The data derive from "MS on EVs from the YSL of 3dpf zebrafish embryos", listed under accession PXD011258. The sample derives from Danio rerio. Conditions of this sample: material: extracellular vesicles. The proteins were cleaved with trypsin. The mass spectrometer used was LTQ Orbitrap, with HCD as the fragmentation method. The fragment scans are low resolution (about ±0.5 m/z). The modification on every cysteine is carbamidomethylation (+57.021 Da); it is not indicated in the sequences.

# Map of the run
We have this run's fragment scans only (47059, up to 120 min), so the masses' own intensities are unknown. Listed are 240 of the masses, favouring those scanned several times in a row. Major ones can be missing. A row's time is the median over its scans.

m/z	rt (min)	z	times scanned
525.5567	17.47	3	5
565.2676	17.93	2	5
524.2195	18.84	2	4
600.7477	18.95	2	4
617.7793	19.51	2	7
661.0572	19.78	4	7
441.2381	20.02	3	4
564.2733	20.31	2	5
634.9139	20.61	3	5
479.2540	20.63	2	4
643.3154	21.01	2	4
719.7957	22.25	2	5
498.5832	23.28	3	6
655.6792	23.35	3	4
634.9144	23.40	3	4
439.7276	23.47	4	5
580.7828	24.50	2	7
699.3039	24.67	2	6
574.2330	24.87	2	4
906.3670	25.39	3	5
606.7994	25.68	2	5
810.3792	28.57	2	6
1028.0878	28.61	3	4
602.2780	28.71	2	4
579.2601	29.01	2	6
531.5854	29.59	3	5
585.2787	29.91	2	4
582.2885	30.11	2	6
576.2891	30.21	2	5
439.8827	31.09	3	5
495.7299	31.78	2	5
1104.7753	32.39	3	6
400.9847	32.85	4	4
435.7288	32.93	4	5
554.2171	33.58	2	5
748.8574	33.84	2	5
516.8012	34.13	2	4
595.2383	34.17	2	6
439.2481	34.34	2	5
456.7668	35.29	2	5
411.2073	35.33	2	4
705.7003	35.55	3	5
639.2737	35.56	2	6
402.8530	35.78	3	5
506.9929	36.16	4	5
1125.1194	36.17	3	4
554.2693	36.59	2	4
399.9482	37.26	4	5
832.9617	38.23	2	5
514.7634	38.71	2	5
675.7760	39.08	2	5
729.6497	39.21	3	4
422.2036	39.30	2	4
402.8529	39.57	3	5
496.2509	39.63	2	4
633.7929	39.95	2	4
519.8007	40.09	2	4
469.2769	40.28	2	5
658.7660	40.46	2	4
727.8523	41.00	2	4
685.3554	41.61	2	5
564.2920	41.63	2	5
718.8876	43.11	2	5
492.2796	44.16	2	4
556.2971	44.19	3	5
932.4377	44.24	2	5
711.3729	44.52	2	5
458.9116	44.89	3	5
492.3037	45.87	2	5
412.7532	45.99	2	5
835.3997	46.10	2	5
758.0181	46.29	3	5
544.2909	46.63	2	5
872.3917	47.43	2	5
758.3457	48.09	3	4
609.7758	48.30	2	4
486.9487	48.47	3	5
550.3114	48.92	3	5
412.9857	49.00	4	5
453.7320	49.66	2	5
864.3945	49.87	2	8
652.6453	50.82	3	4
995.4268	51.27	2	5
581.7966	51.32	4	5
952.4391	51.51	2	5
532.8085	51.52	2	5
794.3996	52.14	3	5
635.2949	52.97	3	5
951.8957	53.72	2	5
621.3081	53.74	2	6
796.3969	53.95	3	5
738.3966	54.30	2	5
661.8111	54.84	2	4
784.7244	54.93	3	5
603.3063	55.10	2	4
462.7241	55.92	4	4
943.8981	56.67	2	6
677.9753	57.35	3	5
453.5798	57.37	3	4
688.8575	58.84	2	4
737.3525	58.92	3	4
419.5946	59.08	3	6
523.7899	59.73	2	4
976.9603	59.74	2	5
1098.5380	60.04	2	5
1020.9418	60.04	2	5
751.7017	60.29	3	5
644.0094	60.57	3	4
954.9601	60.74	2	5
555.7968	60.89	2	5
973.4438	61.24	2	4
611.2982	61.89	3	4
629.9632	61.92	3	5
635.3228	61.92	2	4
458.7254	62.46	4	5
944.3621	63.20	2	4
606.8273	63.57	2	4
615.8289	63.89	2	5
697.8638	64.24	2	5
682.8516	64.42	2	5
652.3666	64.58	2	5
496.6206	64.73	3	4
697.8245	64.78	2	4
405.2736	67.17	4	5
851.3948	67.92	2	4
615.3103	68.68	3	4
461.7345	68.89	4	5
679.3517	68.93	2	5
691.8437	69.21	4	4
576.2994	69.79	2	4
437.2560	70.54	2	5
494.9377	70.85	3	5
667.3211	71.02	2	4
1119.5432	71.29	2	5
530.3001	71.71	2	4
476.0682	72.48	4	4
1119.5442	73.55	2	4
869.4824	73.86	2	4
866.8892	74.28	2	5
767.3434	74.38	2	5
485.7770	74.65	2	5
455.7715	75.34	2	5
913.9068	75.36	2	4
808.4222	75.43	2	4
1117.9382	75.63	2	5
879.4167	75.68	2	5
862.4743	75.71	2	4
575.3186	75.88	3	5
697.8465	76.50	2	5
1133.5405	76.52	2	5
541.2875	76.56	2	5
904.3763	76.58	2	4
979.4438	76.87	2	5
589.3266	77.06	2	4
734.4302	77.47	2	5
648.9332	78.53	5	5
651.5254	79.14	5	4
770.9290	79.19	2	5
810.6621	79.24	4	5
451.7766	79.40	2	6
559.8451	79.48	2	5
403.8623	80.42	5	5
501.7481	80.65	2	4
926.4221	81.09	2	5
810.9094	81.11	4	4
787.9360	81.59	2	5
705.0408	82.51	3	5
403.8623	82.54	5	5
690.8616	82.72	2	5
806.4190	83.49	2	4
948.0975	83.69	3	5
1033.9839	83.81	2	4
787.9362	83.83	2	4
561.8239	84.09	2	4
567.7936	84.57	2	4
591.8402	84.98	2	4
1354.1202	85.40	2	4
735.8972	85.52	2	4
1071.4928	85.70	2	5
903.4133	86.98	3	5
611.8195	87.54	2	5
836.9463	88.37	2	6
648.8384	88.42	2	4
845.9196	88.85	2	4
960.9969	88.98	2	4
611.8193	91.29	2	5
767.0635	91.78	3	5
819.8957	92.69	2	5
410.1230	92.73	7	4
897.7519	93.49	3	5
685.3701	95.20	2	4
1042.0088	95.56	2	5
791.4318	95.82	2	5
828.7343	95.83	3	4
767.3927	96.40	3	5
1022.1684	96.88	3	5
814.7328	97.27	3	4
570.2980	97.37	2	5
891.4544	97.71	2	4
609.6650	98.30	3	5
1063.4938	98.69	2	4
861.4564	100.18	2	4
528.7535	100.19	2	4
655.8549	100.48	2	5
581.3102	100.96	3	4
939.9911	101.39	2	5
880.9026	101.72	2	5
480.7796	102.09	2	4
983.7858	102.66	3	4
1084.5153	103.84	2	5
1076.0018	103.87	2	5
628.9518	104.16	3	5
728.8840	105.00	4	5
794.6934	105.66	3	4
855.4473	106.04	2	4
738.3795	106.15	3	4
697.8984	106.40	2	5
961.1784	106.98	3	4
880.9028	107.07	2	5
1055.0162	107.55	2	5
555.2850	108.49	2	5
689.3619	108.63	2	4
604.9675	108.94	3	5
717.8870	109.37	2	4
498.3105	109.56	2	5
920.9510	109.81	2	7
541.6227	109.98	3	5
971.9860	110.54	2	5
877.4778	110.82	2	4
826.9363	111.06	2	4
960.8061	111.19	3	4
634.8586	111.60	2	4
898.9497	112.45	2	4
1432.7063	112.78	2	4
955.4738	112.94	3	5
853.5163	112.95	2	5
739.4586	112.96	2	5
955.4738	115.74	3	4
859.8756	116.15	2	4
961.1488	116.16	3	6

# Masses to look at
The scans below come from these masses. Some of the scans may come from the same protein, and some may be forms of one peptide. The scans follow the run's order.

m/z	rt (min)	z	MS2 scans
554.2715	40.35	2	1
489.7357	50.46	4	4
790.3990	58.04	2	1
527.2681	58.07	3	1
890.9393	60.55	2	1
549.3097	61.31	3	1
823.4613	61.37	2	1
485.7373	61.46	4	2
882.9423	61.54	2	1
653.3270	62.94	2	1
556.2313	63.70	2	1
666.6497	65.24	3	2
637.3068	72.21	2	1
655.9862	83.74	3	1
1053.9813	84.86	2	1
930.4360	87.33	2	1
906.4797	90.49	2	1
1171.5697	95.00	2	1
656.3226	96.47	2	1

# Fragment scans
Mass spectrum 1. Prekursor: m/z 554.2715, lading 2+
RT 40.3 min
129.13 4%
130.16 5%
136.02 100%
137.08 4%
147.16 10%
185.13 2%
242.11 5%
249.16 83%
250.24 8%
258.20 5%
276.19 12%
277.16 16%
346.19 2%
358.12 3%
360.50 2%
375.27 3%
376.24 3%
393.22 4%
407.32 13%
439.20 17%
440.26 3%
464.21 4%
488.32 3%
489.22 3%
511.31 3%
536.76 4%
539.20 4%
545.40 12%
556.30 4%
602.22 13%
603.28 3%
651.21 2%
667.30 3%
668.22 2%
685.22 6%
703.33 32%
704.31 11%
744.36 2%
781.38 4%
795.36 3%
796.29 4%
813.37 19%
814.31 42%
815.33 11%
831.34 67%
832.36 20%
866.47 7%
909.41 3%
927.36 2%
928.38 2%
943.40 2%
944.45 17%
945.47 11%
Labelled peaks: 147.16 -> y1 +K, 276.19 -> y2 +E, 439.20 -> y3 +Y, 602.22 -> y4 +Y, 703.33 -> y5 +T, 831.34 -> y6 +Q, 944.45 -> y7 +L, 277.16 -> b2 +YL, 129.13 -> y1-H2O, 130.16 -> y1-NH3, 258.20 -> y2-H2O, 685.22 -> y5-H2O, 813.37 -> y6-H2O, 407.32 -> y6-H2O^2, 488.32 -> b4-H2O, 489.22 -> b4-NH3, 651.21 -> b5-H2O, 943.40 -> b7-H2O, 249.16 -> a2, 814.31 -> b6-H2O or y6-NH3, 545.40 -> parent-H2O^2, 440.26 -> y3 isotope, 603.28 -> y4 isotope, 704.31 -> y5 isotope, 945.47 -> y7 isotope
Sequence: YLQTYYEK
Confidence: 99%
Close rivals: none
Source protein: Uncharacterized protein wu:fc22b06 (wu:fc22b06, A0AC58IHX6)

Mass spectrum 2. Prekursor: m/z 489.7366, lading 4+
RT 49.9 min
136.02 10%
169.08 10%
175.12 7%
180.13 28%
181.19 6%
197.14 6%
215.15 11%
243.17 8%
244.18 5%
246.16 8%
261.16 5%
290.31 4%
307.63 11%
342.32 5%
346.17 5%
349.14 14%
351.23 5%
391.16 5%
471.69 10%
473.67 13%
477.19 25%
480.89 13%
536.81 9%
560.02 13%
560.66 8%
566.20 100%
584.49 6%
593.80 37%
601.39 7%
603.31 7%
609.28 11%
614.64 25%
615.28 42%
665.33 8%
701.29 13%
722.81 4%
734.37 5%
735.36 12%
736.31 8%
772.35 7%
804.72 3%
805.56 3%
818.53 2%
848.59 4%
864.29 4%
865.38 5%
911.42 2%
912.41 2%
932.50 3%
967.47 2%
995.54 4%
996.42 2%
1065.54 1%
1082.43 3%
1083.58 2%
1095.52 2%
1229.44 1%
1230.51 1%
Labelled peaks: 175.12 -> y1 +R, 349.14 -> y3 +SS, 477.19 -> y4 +Q, 307.63 -> y5^2 +H, 701.29 -> y6 +S, 351.23 -> y6^2, 772.35 -> y7 +A, 932.50 -> y8 +C, 1095.52 -> y9 +Y, 848.59 -> y14^2, 566.20 -> y14^3, 615.28 -> y15^3 +M[+15.9949], 261.16 -> b2 +LM[+15.9949], 243.17 -> b2-H2O, 536.81 -> b13^3 or y13^3, 136.02 -> imm. Y
Sequence: LM[+15.9949]SFRPIYCASHQSSR
Confidence: 99%
Close rivals: none
Source protein: Crystallin, beta A1, like 1 (cryba1l1, A0A8M1N5I8)

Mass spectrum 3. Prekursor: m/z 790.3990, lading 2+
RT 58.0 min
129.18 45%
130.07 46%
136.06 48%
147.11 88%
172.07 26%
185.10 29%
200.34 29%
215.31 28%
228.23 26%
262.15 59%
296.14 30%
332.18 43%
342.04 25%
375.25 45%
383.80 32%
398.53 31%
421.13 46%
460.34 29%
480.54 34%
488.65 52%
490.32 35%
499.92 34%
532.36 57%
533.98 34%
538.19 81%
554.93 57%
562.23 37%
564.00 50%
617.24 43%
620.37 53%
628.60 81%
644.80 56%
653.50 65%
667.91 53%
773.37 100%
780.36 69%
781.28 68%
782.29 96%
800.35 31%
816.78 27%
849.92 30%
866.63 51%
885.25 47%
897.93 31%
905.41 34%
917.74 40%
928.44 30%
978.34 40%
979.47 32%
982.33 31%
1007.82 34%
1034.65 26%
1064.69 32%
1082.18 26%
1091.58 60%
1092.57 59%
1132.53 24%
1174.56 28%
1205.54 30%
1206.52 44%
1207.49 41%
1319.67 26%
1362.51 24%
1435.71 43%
Labelled peaks: 147.11 -> y1 +K, 262.15 -> y2 +D, 375.25 -> y3 +L, 800.35 -> y7, 620.37 -> b5, 780.36 -> b6 +C, 1091.58 -> b9 +PTI, 1205.54 -> b10 +N, 129.18 -> a1
Sequence: RNTTFCPTINLDK
Confidence: 99%
Close rivals: none
Source protein: Large ribosomal subunit protein uL15 (rpl27a, Q6P2M0)

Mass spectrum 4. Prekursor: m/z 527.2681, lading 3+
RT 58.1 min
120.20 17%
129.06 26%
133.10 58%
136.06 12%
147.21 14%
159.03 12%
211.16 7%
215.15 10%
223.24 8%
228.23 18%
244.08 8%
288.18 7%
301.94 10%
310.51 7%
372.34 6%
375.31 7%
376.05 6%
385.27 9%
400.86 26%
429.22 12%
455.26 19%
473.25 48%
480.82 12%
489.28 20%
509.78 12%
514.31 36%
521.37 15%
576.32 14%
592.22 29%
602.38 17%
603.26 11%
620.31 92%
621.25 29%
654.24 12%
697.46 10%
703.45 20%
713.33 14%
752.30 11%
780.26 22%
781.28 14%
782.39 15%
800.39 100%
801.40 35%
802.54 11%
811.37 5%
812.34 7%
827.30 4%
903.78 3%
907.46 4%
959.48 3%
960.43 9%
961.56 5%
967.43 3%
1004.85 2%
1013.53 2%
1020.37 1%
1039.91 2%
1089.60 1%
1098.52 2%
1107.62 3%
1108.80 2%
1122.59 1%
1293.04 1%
The same neutral mass as scan 3, at another charge and at about the same time. Recurring here: scan 3's b5, b6, y1, y3 and y7.
Labelled peaks: 147.21 -> y1 +K, 375.31 -> y3 +LD, 489.28 -> y4 +N, 602.38 -> y5 +I, 703.45 -> y6 +T, 800.39 -> y7 +P, 400.86 -> y7^2, 1107.62 -> y9 +FC, 136.06 -> b2^2 +RN, 372.34 -> b3 +T, 473.25 -> b4 +T, 620.31 -> b5 +F, 780.26 -> b6 +C, 244.08 -> y2-H2O, 455.26 -> b4-H2O, 129.06 -> a1 or y1-H2O, 301.94 -> y5^2 or b5-H2O^2, 480.82 -> y8^2 or b8-H2O^2, 960.43 -> y8 or b8-H2O, 521.37 -> parent-H2O^3, 120.20 -> imm. F, 621.25 -> b5 isotope, 781.28 -> b6 isotope, 801.40 -> y7 isotope, 1108.80 -> y9 isotope
Sequence: RNTTFCPTINLDK
Confidence: 99%
Close rivals: none
Source protein: Large ribosomal subunit protein uL15 (rpl27a, Q6P2M0)

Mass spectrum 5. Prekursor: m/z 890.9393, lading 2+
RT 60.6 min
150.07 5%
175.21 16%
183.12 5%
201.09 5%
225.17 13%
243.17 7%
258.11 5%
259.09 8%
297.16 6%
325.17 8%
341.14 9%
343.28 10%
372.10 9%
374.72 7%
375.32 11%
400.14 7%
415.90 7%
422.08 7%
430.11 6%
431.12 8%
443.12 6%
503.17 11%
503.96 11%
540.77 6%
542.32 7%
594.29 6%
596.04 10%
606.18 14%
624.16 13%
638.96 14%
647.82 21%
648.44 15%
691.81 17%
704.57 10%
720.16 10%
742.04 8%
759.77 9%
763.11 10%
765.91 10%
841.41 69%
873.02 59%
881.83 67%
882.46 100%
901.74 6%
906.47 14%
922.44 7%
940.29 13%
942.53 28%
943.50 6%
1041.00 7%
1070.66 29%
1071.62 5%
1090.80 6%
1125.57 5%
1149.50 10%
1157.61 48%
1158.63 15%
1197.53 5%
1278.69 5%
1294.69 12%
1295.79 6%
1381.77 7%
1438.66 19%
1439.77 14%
Labelled peaks: 175.21 -> y1 +R, 375.32 -> y3 +SI, 503.17 -> y4 +Q, 841.41 -> y7 +PQI, 942.53 -> y8 +T, 1070.66 -> y9 +Q, 1157.61 -> y10 +S, 1294.69 -> y11 +H, 647.82 -> y11^2, 1381.77 -> y12 +S, 691.81 -> y12^2, 1438.66 -> y13 +G, 720.16 -> y13^2, 343.28 -> b2 +[+42.0106]-NW, 400.14 -> b3 +G, 624.16 -> b5 +SH, 940.29 -> b8 +SQT, 1278.69 -> b11 +PQI, 638.96 -> y11-H2O^2, 325.17 -> b2-H2O, 606.18 -> b5-H2O, 922.44 -> b8-H2O, 372.10 -> a3, 881.83 -> parent-H2O^2, 943.50 -> y8 isotope, 1071.62 -> y9 isotope, 1158.63 -> y10 isotope, 1295.79 -> y11 isotope, 1439.77 -> y13 isotope
Sequence: [+42.0106]-NWGSHSQTPQIQSIR
Confidence: 85%
Close rivals: none
Source protein: Crystallin, beta A1, like 1 (cryba1l1, A0A8M1N5I8)

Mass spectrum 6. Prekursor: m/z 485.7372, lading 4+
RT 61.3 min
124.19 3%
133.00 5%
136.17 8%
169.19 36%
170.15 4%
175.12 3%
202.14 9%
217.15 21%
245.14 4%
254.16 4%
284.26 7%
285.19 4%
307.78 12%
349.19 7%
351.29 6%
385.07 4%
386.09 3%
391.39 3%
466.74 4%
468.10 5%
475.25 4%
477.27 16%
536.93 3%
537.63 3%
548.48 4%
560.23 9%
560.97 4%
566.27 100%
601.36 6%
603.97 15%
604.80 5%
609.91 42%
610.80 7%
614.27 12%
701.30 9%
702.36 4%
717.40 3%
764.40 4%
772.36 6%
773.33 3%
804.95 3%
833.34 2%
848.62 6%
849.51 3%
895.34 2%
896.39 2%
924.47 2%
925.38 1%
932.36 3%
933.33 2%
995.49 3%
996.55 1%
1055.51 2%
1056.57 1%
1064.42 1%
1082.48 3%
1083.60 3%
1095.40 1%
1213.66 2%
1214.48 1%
Against scan 2, the neutral mass is about 16.00 Da lighter. Recurring here: scan 2's y5^2, y6, y6^2, y7, y8, y9, y14^2 and y14^3. Shifted by that mass, divided by the ion's charge: that scan's y15^3 to 609.91.
Labelled peaks: 175.12 -> y1 +R, 349.19 -> y3 +SS, 477.27 -> y4 +Q, 614.27 -> y5 +H, 307.78 -> y5^2, 701.30 -> y6 +S, 351.29 -> y6^2, 772.36 -> y7 +A, 932.36 -> y8 +C, 466.74 -> y8^2, 1095.40 -> y9 +Y, 804.95 -> y13^2, 848.62 -> y14^2 +S, 566.27 -> y14^3, 609.91 -> y15^3 +M, 217.15 -> a2, 560.23 -> b14^3 or y14-H2O^3, 136.17 -> imm. Y, 702.36 -> y6 isotope, 773.33 -> y7 isotope
Sequence: LMSFRPIYCASHQSSR
Confidence: 99%
Close rivals: none
Source protein: Crystallin, beta A1, like 1 (cryba1l1, A0A8M1N5I8)

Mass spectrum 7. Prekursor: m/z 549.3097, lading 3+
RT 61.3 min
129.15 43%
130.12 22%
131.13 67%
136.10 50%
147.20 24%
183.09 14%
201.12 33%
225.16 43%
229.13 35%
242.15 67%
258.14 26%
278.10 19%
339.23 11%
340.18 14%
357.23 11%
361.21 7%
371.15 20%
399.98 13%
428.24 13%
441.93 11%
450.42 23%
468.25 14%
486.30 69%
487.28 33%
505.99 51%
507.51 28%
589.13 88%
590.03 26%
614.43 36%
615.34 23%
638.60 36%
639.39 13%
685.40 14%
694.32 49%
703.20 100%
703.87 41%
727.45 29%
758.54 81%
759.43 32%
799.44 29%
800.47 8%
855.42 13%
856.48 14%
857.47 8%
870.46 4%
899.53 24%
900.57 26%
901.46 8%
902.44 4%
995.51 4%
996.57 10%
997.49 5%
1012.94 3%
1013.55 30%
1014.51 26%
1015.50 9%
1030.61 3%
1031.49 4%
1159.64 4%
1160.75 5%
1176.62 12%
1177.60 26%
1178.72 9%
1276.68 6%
Labelled peaks: 147.20 -> y1 +K, 486.30 -> y4 +PLE, 614.43 -> y5 +K, 727.45 -> y6 +I, 399.98 -> y7^2 +A, 899.53 -> y8 +T, 450.42 -> y8^2, 1013.55 -> y9 +N, 507.51 -> y9^2, 1176.62 -> y10 +Y, 589.13 -> y10^2, 638.60 -> y11^2 +V, 703.20 -> y12^2 +E, 242.15 -> b2 +LQ, 371.15 -> b3 +E, 1160.75 -> b10, 129.15 -> y1-H2O, 258.14 -> y2-H2O, 468.25 -> y4-H2O, 995.51 -> y9-H2O, 996.57 -> y9-NH3, 1159.64 -> y10-NH3, 225.16 -> b2-NH3, 136.10 -> imm. Y, 997.49 -> y9-NH3 isotope
Sequence: LQEVYNTAIKPLEK
Confidence: 99%
Close rivals: none
Source protein: Uncharacterized protein wu:fc22b06 (wu:fc22b06, A0AC58IHX6)

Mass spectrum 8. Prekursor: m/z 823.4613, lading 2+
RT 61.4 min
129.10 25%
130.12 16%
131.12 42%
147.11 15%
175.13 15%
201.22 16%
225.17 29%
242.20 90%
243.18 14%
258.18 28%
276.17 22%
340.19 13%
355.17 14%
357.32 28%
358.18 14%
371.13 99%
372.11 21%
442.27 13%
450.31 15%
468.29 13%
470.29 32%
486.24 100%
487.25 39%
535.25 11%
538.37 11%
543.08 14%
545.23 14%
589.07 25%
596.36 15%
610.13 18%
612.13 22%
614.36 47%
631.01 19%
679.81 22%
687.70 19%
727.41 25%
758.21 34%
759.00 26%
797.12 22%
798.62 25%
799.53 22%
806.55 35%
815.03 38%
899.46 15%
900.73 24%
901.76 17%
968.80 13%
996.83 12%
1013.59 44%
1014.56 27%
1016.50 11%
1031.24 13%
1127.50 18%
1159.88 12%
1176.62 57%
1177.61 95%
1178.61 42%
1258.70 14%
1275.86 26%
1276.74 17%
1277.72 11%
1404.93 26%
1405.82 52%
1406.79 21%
Same neutral mass as scan 7, in a different charge state and at about the same time. Recurring here: that scan's y4, y5, y6, y8, y8^2, y9, y10 and y10^2.
Labelled peaks: 147.11 -> y1 +K, 276.17 -> y2 +E, 486.24 -> y4 +PL, 614.36 -> y5 +K, 727.41 -> y6 +I, 798.62 -> y7 +A, 899.46 -> y8 +T, 450.31 -> y8^2, 1013.59 -> y9 +N, 1176.62 -> y10 +Y, 589.07 -> y10^2, 1275.86 -> y11 +V, 242.20 -> b2 +LQ, 371.13 -> b3 +E, 470.29 -> b4 +V, 129.10 -> y1-H2O, 258.18 -> y2-H2O, 468.29 -> y4-H2O, 596.36 -> y5-H2O, 1258.70 -> y11-NH3, 225.17 -> b2-NH3, 442.27 -> a4, 372.11 -> b3 isotope, 487.25 -> y4 isotope, 1276.74 -> y11 isotope
Sequence: LQEVYNTAIKPLEK
Confidence: 99%
Close rivals: none
Source protein: Uncharacterized protein wu:fc22b06 (wu:fc22b06, A0AC58IHX6)

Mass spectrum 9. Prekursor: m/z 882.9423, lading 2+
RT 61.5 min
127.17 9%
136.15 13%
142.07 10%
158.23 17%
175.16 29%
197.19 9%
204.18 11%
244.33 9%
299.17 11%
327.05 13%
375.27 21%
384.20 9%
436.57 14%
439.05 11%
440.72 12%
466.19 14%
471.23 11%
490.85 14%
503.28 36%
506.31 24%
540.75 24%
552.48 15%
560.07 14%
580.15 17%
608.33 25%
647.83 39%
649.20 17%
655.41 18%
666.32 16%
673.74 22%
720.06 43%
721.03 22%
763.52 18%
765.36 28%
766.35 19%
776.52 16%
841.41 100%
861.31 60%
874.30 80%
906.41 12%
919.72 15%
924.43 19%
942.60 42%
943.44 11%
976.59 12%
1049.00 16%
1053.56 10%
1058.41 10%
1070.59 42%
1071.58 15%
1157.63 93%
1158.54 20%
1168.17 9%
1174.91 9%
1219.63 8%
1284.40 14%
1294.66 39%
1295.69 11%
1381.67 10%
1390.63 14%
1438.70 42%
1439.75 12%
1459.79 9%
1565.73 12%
Against scan 5, the neutral mass is about 15.99 Da lighter. Recurring here: scan 5's y8, y9, y10, y11, y11^2, y12, y13 and y13^2. Shifted by that mass: scan 5's b2 to 327.05, b3 to 384.20, b5 to 608.33, b8 to 924.43.
Labelled peaks: 175.16 -> y1 +R, 375.27 -> y3 +SI, 503.28 -> y4 +Q, 841.41 -> y7 +PQI, 942.60 -> y8 +T, 1070.59 -> y9 +Q, 1157.63 -> y10 +S, 1294.66 -> y11 +H, 647.83 -> y11^2, 1381.67 -> y12 +S, 1438.70 -> y13 +G, 720.06 -> y13^2, 327.05 -> b2 +[+26.0157]-NW, 384.20 -> b3 +G, 471.23 -> b4 +S, 608.33 -> b5 +H, 924.43 -> b8 +SQT, 1390.63 -> b12, 1053.56 -> y9-NH3, 906.41 -> b8-H2O, 299.17 -> a2, 874.30 -> parent-H2O^2, 943.44 -> y8 isotope, 1071.58 -> y9 isotope, 1158.54 -> y10 isotope, 1295.69 -> y11 isotope, 1439.75 -> y13 isotope
Sequence: [+26.0157]-NWGSHSQTPQIQSIR
Confidence: 85%
Close rivals: none
Source protein: Crystallin, beta A1, like 1 (cryba1l1, A0A8M1N5I8)

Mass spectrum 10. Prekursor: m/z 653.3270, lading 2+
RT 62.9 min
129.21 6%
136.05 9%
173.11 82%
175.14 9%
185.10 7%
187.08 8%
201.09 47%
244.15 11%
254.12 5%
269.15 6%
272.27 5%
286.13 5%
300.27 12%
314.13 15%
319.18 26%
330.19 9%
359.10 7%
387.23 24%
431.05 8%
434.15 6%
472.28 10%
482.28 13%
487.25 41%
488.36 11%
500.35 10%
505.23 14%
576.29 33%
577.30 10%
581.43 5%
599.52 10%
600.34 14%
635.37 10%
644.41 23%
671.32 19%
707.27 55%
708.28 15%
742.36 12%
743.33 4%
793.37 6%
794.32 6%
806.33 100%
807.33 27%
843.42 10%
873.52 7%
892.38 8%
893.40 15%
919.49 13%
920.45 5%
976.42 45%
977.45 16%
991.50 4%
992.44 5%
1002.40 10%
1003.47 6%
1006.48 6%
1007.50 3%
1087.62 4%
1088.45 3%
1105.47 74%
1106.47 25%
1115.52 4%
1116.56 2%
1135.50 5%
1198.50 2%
Labelled peaks: 175.14 -> y1 +R, 319.18 -> y3 +GS, 434.15 -> y4 +D, 505.23 -> y5 +A, 576.29 -> y6 +A, 707.27 -> y7 +M, 806.33 -> y8 +V, 919.49 -> y9 +I, 976.42 -> y10 +G, 1105.47 -> y11 +E, 201.09 -> b2 +TV, 330.19 -> b3 +E, 387.23 -> b4 +G, 500.35 -> b5 +I, 244.15 -> y2-H2O, 487.25 -> y5-H2O, 1087.62 -> y11-H2O, 482.28 -> b5-H2O, 581.43 -> b6-H2O, 173.11 -> a2, 359.10 -> a4, 472.28 -> a5, 644.41 -> parent-H2O^2, 488.36 -> y5-H2O isotope, 577.30 -> y6 isotope, 708.28 -> y7 isotope, 807.33 -> y8 isotope, 920.45 -> y9 isotope, 977.45 -> y10 isotope, 1106.47 -> y11 isotope
Sequence: TVEGIVMAADGSR
Confidence: 99%
Close rivals: none
Source protein: Uncharacterized protein wu:fc22b06 (wu:fc22b06, A0AC58IHX6)

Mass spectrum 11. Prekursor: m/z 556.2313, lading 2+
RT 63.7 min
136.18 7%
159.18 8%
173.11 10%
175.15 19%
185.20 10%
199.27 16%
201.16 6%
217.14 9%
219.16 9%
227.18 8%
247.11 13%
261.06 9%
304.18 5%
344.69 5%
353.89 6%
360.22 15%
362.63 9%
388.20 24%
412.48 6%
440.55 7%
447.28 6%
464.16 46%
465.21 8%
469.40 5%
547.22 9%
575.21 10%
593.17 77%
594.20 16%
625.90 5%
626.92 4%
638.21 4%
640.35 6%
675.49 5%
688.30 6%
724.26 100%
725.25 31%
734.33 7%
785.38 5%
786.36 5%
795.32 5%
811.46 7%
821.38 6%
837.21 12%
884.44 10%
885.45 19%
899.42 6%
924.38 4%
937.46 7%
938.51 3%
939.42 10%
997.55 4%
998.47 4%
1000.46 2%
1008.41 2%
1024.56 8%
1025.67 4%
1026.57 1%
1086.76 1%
Labelled peaks: 175.15 -> y1 +R, 304.18 -> y2 +E, 464.16 -> y3 +C, 593.17 -> y4 +E, 724.26 -> y5 +M, 362.63 -> y5^2, 837.21 -> y6 +I, 1000.46 -> y7 +Y, 388.20 -> b3 +[-17.0265]-QYI, 937.46 -> b7, 575.21 -> y4-H2O, 247.11 -> a2, 360.22 -> a3, 547.22 -> parent-H2O^2, 136.18 -> imm. Y, 465.21 -> y3 isotope, 594.20 -> y4 isotope, 725.25 -> y5 isotope, 938.51 -> b7 isotope
Sequence: [-17.0265]-QYIMECER
Confidence: 99%
Close rivals: none
Source protein: Crystallin, beta A1, like 1 (cryba1l1, A0A8M1N5I8)

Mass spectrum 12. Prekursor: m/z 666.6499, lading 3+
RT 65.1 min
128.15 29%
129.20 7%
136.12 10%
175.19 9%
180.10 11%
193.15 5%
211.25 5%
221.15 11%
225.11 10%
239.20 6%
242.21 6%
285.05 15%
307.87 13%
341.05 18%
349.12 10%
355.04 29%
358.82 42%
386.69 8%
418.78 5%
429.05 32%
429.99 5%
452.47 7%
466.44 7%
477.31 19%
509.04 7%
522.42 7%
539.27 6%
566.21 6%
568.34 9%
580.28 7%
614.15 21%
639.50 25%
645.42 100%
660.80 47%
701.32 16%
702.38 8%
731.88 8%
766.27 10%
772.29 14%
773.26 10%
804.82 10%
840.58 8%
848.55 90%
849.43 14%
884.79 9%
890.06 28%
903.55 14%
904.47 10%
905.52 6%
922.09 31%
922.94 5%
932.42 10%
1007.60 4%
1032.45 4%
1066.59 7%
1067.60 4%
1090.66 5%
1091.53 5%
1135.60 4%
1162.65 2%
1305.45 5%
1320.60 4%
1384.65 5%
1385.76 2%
Against scan 2, the neutral mass is about 42.01 Da heavier. Shared peaks include that scan's y3, y4, y5^2, y6, y7, y8, y14^2 and y14^3.
Labelled peaks: 175.19 -> y1 +R, 349.12 -> y3 +SS, 477.31 -> y4 +Q, 239.20 -> y4^2, 307.87 -> y5^2 +H, 701.32 -> y6 +S, 772.29 -> y7 +A, 932.42 -> y8 +C, 1305.45 -> y11 +PIY, 804.82 -> y13^2 +FR, 848.55 -> y14^2 +S, 566.21 -> y14^3, 922.09 -> y15^2 +M[+15.9949], 452.47 -> b7^2, 1066.59 -> b8 +Y, 1384.65 -> b11 +CAS, 539.27 -> y9-H2O^2, 285.05 -> b2-H2O, 128.15 -> a1, 386.69 -> y7^2 or b6-H2O^2, 614.15 -> y5 or b9^2, 903.55 -> b7 or b15-H2O^2, 660.80 -> parent-H2O^3, 136.12 -> imm. Y, 702.38 -> y6 isotope, 1067.60 -> b8 isotope, 1385.76 -> b11 isotope
Sequence: [+42.0106]-LM[+15.9949]SFRPIYCASHQSSR
Confidence: 85%
Close rivals: none
Source protein: Crystallin, beta A1, like 1 (cryba1l1, A0A8M1N5I8)

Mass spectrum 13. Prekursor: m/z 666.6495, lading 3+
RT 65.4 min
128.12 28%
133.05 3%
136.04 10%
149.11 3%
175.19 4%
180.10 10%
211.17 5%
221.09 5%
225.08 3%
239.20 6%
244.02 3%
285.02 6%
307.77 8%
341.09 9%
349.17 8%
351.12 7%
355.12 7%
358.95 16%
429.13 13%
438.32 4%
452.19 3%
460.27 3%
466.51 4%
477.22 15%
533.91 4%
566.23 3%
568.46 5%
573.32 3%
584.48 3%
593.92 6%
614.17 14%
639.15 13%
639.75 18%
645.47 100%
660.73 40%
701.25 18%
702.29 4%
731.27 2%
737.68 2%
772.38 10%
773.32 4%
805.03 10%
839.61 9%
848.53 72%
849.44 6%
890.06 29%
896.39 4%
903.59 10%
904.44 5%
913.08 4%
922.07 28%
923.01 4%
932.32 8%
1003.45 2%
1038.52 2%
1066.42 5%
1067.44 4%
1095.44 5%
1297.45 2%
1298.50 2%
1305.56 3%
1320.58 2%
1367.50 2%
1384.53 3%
The same precursor as scan 12 and at about the same time. Recurring here: that scan's y5^2, y6, y7, y8, y11, y13^2, y14^2 and y15^2.
Labelled peaks: 349.17 -> y3 +SSR, 477.22 -> y4 +Q, 239.20 -> y4^2, 307.77 -> y5^2 +H, 701.25 -> y6 +S, 351.12 -> y6^2, 772.38 -> y7 +A, 932.32 -> y8 +C, 1095.44 -> y9 +Y, 1305.56 -> y11 +PI, 731.27 -> y12^2 +R, 805.03 -> y13^2 +F, 848.53 -> y14^2 +S, 922.07 -> y15^2 +M[+15.9949], 452.19 -> b7^2, 1066.42 -> b8 +Y, 533.91 -> b8^2, 1297.45 -> b10 +CA, 1384.53 -> b11 +S, 244.02 -> y2-H2O, 460.27 -> y4-NH3, 839.61 -> y14-H2O^2, 285.02 -> b2-H2O, 1367.50 -> b11-NH3, 128.12 -> a1, 614.17 -> y5 or b9^2, 903.59 -> b7 or b15-H2O^2, 660.73 -> parent-H2O^3, 136.04 -> imm. Y, 702.29 -> y6 isotope
Sequence: [+42.0106]-LM[+15.9949]SFRPIYCASHQSSR
Confidence: 85%
Close rivals: none
Source protein: Crystallin, beta A1, like 1 (cryba1l1, A0A8M1N5I8)

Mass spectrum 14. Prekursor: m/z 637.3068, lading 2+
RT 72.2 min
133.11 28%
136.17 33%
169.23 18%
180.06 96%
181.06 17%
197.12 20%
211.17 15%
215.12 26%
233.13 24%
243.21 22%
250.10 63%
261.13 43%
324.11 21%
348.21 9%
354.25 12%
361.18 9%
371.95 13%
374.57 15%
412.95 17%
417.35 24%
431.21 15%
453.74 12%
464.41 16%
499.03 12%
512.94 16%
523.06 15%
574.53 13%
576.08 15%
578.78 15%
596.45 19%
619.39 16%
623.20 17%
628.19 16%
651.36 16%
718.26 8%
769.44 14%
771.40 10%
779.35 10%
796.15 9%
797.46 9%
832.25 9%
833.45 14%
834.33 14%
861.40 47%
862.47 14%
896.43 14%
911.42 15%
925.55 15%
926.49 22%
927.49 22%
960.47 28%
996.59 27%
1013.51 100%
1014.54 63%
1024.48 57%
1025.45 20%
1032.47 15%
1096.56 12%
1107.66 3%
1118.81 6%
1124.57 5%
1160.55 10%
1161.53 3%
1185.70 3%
Labelled peaks: 250.10 -> y2 +CA, 623.20 -> y5 +PIY, 779.35 -> y6 +R, 926.49 -> y7 +F, 1013.51 -> y8 +S, 1160.55 -> y9 +M[+15.9949], 261.13 -> b2 +LM[+15.9949], 348.21 -> b3 +S, 651.36 -> b5 +FR, 861.40 -> b7 +PI, 1024.48 -> b8 +Y, 512.94 -> b8^2, 233.13 -> a2, 833.45 -> a7, 628.19 -> parent-H2O^2, 136.17 -> imm. Y, 862.47 -> b7 isotope, 1014.54 -> y8 isotope, 1025.45 -> b8 isotope, 1161.53 -> y9 isotope
Sequence: LM[+15.9949]SFRPIYCA
Confidence: 99%
Close rivals: none
Source protein: Crystallin, beta A1, like 1 (cryba1l1, A0A8M1N5I8)

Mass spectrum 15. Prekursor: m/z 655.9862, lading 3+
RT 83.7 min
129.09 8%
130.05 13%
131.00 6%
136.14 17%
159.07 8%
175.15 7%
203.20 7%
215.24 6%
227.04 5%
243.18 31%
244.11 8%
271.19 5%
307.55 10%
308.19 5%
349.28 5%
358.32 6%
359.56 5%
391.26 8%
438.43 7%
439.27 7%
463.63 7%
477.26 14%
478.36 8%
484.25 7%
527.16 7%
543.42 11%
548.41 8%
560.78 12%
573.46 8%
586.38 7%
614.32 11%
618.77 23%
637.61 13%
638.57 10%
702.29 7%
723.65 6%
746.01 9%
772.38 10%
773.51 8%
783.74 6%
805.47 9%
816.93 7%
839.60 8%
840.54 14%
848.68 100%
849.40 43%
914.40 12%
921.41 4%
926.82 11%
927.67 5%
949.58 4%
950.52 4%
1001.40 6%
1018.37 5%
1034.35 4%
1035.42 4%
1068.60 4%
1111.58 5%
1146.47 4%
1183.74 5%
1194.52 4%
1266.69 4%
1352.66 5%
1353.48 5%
Compared with scan 6, this peptide measures about 26.02 Da heavier. The peaks in common include scan 6's y1, y3, y4, y5, y5^2, y7 and y14^2.
Labelled peaks: 175.15 -> y1 +R, 349.28 -> y3 +SS, 477.26 -> y4 +Q, 614.32 -> y5 +H, 307.55 -> y5^2, 772.38 -> y7 +AS, 548.41 -> y9^2 +YC, 848.68 -> y14^2, 271.19 -> b2 +[+26.0157]-LM, 358.32 -> b3 +S, 1194.52 -> b9, 1352.66 -> b11 +AS, 839.60 -> y14-H2O^2, 243.18 -> a2, 914.40 -> y15^2 or y8-H2O, 136.14 -> imm. Y
Sequence: [+26.0157]-LMSFRPIYCASHQSSR
Confidence: 85%
Close rivals: none
Source protein: Crystallin, beta A1, like 1 (cryba1l1, A0A8M1N5I8)

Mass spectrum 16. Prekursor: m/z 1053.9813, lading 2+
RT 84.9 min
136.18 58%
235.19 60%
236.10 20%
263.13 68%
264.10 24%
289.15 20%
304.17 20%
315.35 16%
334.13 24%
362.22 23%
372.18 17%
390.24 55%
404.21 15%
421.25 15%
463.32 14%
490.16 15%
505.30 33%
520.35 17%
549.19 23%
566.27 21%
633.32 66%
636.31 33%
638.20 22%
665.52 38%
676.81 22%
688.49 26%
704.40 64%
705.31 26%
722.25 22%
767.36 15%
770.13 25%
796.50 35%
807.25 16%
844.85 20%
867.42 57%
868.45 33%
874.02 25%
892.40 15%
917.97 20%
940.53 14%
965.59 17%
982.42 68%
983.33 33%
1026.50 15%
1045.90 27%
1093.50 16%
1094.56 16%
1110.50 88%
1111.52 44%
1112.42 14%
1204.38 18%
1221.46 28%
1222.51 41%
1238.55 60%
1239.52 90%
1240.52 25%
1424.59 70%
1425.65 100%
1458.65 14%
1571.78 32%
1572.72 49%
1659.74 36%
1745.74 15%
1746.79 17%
Labelled peaks: 289.15 -> y2 +NR, 390.24 -> y3 +T, 505.30 -> y4 +D, 633.32 -> y5 +Q, 704.40 -> y6 +A, 867.42 -> y7 +Y, 982.42 -> y8 +D, 1110.50 -> y9 +Q, 1238.55 -> y10 +Q, 1424.59 -> y11 +W, 1571.78 -> y12 +F, 1745.74 -> y14 +SS, 263.13 -> b2 +VY, 362.22 -> b3 +V, 372.18 -> y3-H2O, 1093.50 -> y9-NH3, 1221.46 -> y10-NH3, 1222.51 -> b10-H2O, 235.19 -> a2, 334.13 -> a3, 421.25 -> a4, 136.18 -> imm. Y, 705.31 -> y6 isotope, 868.45 -> y7 isotope, 983.33 -> y8 isotope, 1111.52 -> y9 isotope, 1746.79 -> y14 isotope
Sequence: VYVSSFWQQDYAQDTNR
Confidence: 99%
Close rivals: none
Source protein: Uncharacterized protein wu:fc22b06 (wu:fc22b06, A0AC58IHX6)

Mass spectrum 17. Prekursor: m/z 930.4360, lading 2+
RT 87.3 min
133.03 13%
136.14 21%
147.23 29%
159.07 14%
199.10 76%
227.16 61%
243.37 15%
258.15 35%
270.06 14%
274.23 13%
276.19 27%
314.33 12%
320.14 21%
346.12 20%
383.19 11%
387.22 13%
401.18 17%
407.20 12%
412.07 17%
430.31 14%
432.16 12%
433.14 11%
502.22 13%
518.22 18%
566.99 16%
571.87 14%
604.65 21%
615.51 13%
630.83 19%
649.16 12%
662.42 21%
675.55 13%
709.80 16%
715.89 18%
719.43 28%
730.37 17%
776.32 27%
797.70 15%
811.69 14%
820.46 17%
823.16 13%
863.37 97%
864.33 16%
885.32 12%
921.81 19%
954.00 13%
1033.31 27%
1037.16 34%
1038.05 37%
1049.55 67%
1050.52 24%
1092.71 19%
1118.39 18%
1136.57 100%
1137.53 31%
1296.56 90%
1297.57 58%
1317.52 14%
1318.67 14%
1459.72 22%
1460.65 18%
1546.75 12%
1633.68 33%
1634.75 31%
Labelled peaks: 147.23 -> y1 +K, 276.19 -> y2 +E, 502.22 -> y4 +LI, 662.42 -> y5 +C, 719.43 -> y6 +G, 776.32 -> y7 +G, 863.37 -> y8 +S, 432.16 -> y8^2, 1049.55 -> y9 +W, 1136.57 -> y10 +S, 1296.56 -> y11 +C, 1459.72 -> y12 +Y, 730.37 -> y12^2, 1546.75 -> y13 +S, 1633.68 -> y14 +S, 227.16 -> b2 +LL, 314.33 -> b3 +S, 401.18 -> b4 +S, 258.15 -> y2-H2O, 383.19 -> b4-H2O, 199.10 -> a2, 136.14 -> imm. Y, 159.07 -> imm. W, 864.33 -> y8 isotope, 1050.52 -> y9 isotope, 1137.53 -> y10 isotope, 1297.57 -> y11 isotope, 1460.65 -> y12 isotope, 1634.75 -> y14 isotope
Sequence: LLSSYCSWSGGCLIEK
Confidence: 99%
Close rivals: none
Source protein: Uncharacterized protein wu:fc22b06 (wu:fc22b06, A0AC58IHX6)

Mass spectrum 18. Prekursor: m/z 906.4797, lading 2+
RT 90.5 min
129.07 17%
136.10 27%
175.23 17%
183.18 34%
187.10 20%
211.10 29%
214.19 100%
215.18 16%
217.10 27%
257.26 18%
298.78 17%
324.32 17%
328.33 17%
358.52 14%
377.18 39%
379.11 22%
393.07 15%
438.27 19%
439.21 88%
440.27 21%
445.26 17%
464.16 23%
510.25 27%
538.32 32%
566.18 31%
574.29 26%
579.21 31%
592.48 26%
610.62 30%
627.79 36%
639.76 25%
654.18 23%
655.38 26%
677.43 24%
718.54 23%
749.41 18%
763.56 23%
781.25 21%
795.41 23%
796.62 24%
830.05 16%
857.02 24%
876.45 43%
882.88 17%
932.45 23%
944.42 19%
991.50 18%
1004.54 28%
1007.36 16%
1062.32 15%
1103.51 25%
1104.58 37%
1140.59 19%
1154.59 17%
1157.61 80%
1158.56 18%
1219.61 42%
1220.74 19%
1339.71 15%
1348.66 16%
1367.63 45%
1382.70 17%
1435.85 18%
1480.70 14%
Labelled peaks: 217.10 -> y2 +VV, 445.26 -> y4 +ID, 655.38 -> y6 +PI, 610.62 -> y12^2, 1348.66 -> y13 +Q, 1435.85 -> y14 +S, 718.54 -> y14^2, 857.02 -> y16^2 +NY, 214.19 -> b2 +VN, 377.18 -> b3 +Y, 464.16 -> b4 +S, 592.48 -> b5 +Q, 932.45 -> b8 +KPD, 1157.61 -> b11 +GPA, 579.21 -> b11^2, 627.79 -> b12^2 +P, 1367.63 -> b13 +I, 1480.70 -> b14 +I, 574.29 -> b5-H2O, 1140.59 -> b11-NH3, 1339.71 -> a13, 136.10 -> imm. Y, 1158.56 -> b11 isotope
Sequence: VNYSQKPDGPAPIIDVV
Confidence: 99%
Close rivals: none
Source protein: Large ribosomal subunit protein uL15 (rpl27a, Q6P2M0)

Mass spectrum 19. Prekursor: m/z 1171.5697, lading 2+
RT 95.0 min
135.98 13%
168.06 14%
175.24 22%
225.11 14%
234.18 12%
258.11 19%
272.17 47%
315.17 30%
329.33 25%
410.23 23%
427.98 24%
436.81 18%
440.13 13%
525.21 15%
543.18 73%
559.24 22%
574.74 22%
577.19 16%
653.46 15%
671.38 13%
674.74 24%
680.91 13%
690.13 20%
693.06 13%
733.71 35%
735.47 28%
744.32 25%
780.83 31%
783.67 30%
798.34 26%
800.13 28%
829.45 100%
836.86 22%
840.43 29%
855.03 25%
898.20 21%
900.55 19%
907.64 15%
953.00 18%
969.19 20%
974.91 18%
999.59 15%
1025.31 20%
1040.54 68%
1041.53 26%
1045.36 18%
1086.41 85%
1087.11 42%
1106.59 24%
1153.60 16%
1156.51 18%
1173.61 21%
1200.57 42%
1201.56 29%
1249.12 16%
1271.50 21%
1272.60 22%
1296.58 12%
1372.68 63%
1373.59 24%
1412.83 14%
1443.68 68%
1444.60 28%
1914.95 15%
Labelled peaks: 175.24 -> y1 +R, 272.17 -> y2 +P, 829.45 -> y7, 1040.54 -> y9 +PN, 1200.57 -> y10 +C, 1271.50 -> y11 +A, 1372.68 -> y12 +T, 1443.68 -> y13 +A, 1914.95 -> y18, 1086.41 -> y20^2 +PC, 410.23 -> b4-H2O, 135.98 -> imm. Y, 1041.53 -> y9 isotope, 1201.56 -> y10 isotope, 1373.59 -> y12 isotope, 1444.60 -> y13 isotope
Sequence: GLPCGLDSVATACPNPPSYIPR
Confidence: 99%
Close rivals: none
Source protein: glucuronosyltransferase (ugt1b7, D3XD69)

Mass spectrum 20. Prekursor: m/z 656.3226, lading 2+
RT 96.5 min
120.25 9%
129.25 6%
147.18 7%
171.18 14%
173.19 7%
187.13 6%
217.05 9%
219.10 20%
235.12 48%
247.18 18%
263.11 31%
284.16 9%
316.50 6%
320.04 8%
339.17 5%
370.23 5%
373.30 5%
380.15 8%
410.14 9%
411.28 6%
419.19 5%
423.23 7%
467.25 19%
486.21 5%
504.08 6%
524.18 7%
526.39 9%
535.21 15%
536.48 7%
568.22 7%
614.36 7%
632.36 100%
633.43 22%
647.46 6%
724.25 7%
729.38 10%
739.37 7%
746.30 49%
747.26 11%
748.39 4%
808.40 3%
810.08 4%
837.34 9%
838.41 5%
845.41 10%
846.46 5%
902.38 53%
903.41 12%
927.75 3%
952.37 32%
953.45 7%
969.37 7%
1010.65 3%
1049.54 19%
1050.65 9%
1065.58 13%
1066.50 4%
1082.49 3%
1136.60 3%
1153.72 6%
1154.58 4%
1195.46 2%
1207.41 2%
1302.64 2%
Labelled peaks: 147.18 -> y1 +K, 535.21 -> y5, 632.36 -> y6 +P, 746.30 -> y7 +N, 845.41 -> y8 +V, 423.23 -> y8^2, 902.38 -> y9 +G, 1049.54 -> y10 +F, 263.11 -> b2 +DF, 410.14 -> b3 +F, 467.25 -> b4 +G, 614.36 -> y6-H2O, 729.38 -> y7-NH3, 235.12 -> a2, 647.46 -> parent-H2O^2, 120.25 -> imm. F, 633.43 -> y6 isotope, 747.26 -> y7 isotope, 903.41 -> y9 isotope, 1050.65 -> y10 isotope
Sequence: DFFGVNPPSGFK
Confidence: 99%
Close rivals: none
Source protein: Uncharacterized protein wu:fc22b06 (wu:fc22b06, A0AC58IHX6)

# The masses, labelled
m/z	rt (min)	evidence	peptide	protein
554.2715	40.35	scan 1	YLQTYYEK	wu:fc22b06
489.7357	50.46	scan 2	LM[+15.9949]SFRPIYCASHQSSR	cryba1l1
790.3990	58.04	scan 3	RNTTFCPTINLDK	rpl27a
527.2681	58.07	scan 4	RNTTFCPTINLDK	rpl27a
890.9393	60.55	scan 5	[+42.0106]-NWGSHSQTPQIQSIR	cryba1l1
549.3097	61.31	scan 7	LQEVYNTAIKPLEK	wu:fc22b06
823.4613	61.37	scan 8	LQEVYNTAIKPLEK	wu:fc22b06
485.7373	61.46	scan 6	LMSFRPIYCASHQSSR	cryba1l1
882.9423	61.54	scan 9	[+26.0157]-NWGSHSQTPQIQSIR	cryba1l1
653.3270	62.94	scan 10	TVEGIVMAADGSR	wu:fc22b06
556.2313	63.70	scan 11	[-17.0265]-QYIMECER	cryba1l1
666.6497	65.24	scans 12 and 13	[+42.0106]-LM[+15.9949]SFRPIYCASHQSSR	cryba1l1
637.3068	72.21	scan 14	LM[+15.9949]SFRPIYCA	cryba1l1
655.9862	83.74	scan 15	[+26.0157]-LMSFRPIYCASHQSSR	cryba1l1
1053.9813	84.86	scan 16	VYVSSFWQQDYAQDTNR	wu:fc22b06
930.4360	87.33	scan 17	LLSSYCSWSGGCLIEK	wu:fc22b06
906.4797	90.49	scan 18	VNYSQKPDGPAPIIDVV	rpl27a
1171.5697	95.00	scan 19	GLPCGLDSVATACPNPPSYIPR	ugt1b7
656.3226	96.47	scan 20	DFFGVNPPSGFK	wu:fc22b06

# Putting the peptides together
- Scans 1, 7, 8, 10, 16, 17 and 20: 6 peptides of Uncharacterized protein wu:fc22b06 (wu:fc22b06, A0AC58IHX6). These scans cover residues 464-477, 549-561, 692-708, 754-761 and 807-834 of its 882 residues.
- Scans 2, 5, 6, 9, 11, 12, 13, 14 and 15: 4 peptides of Crystallin, beta A1, like 1 (cryba1l1, A0A8M1N5I8). These scans cover residues 103-118, 173-180 and 190-204 of its 208 residues.
- Scans 3, 4 and 18: 2 peptides of Large ribosomal subunit protein uL15 (rpl27a, Q6P2M0). These scans cover residues 65-77 and 88-104 of its 148 residues.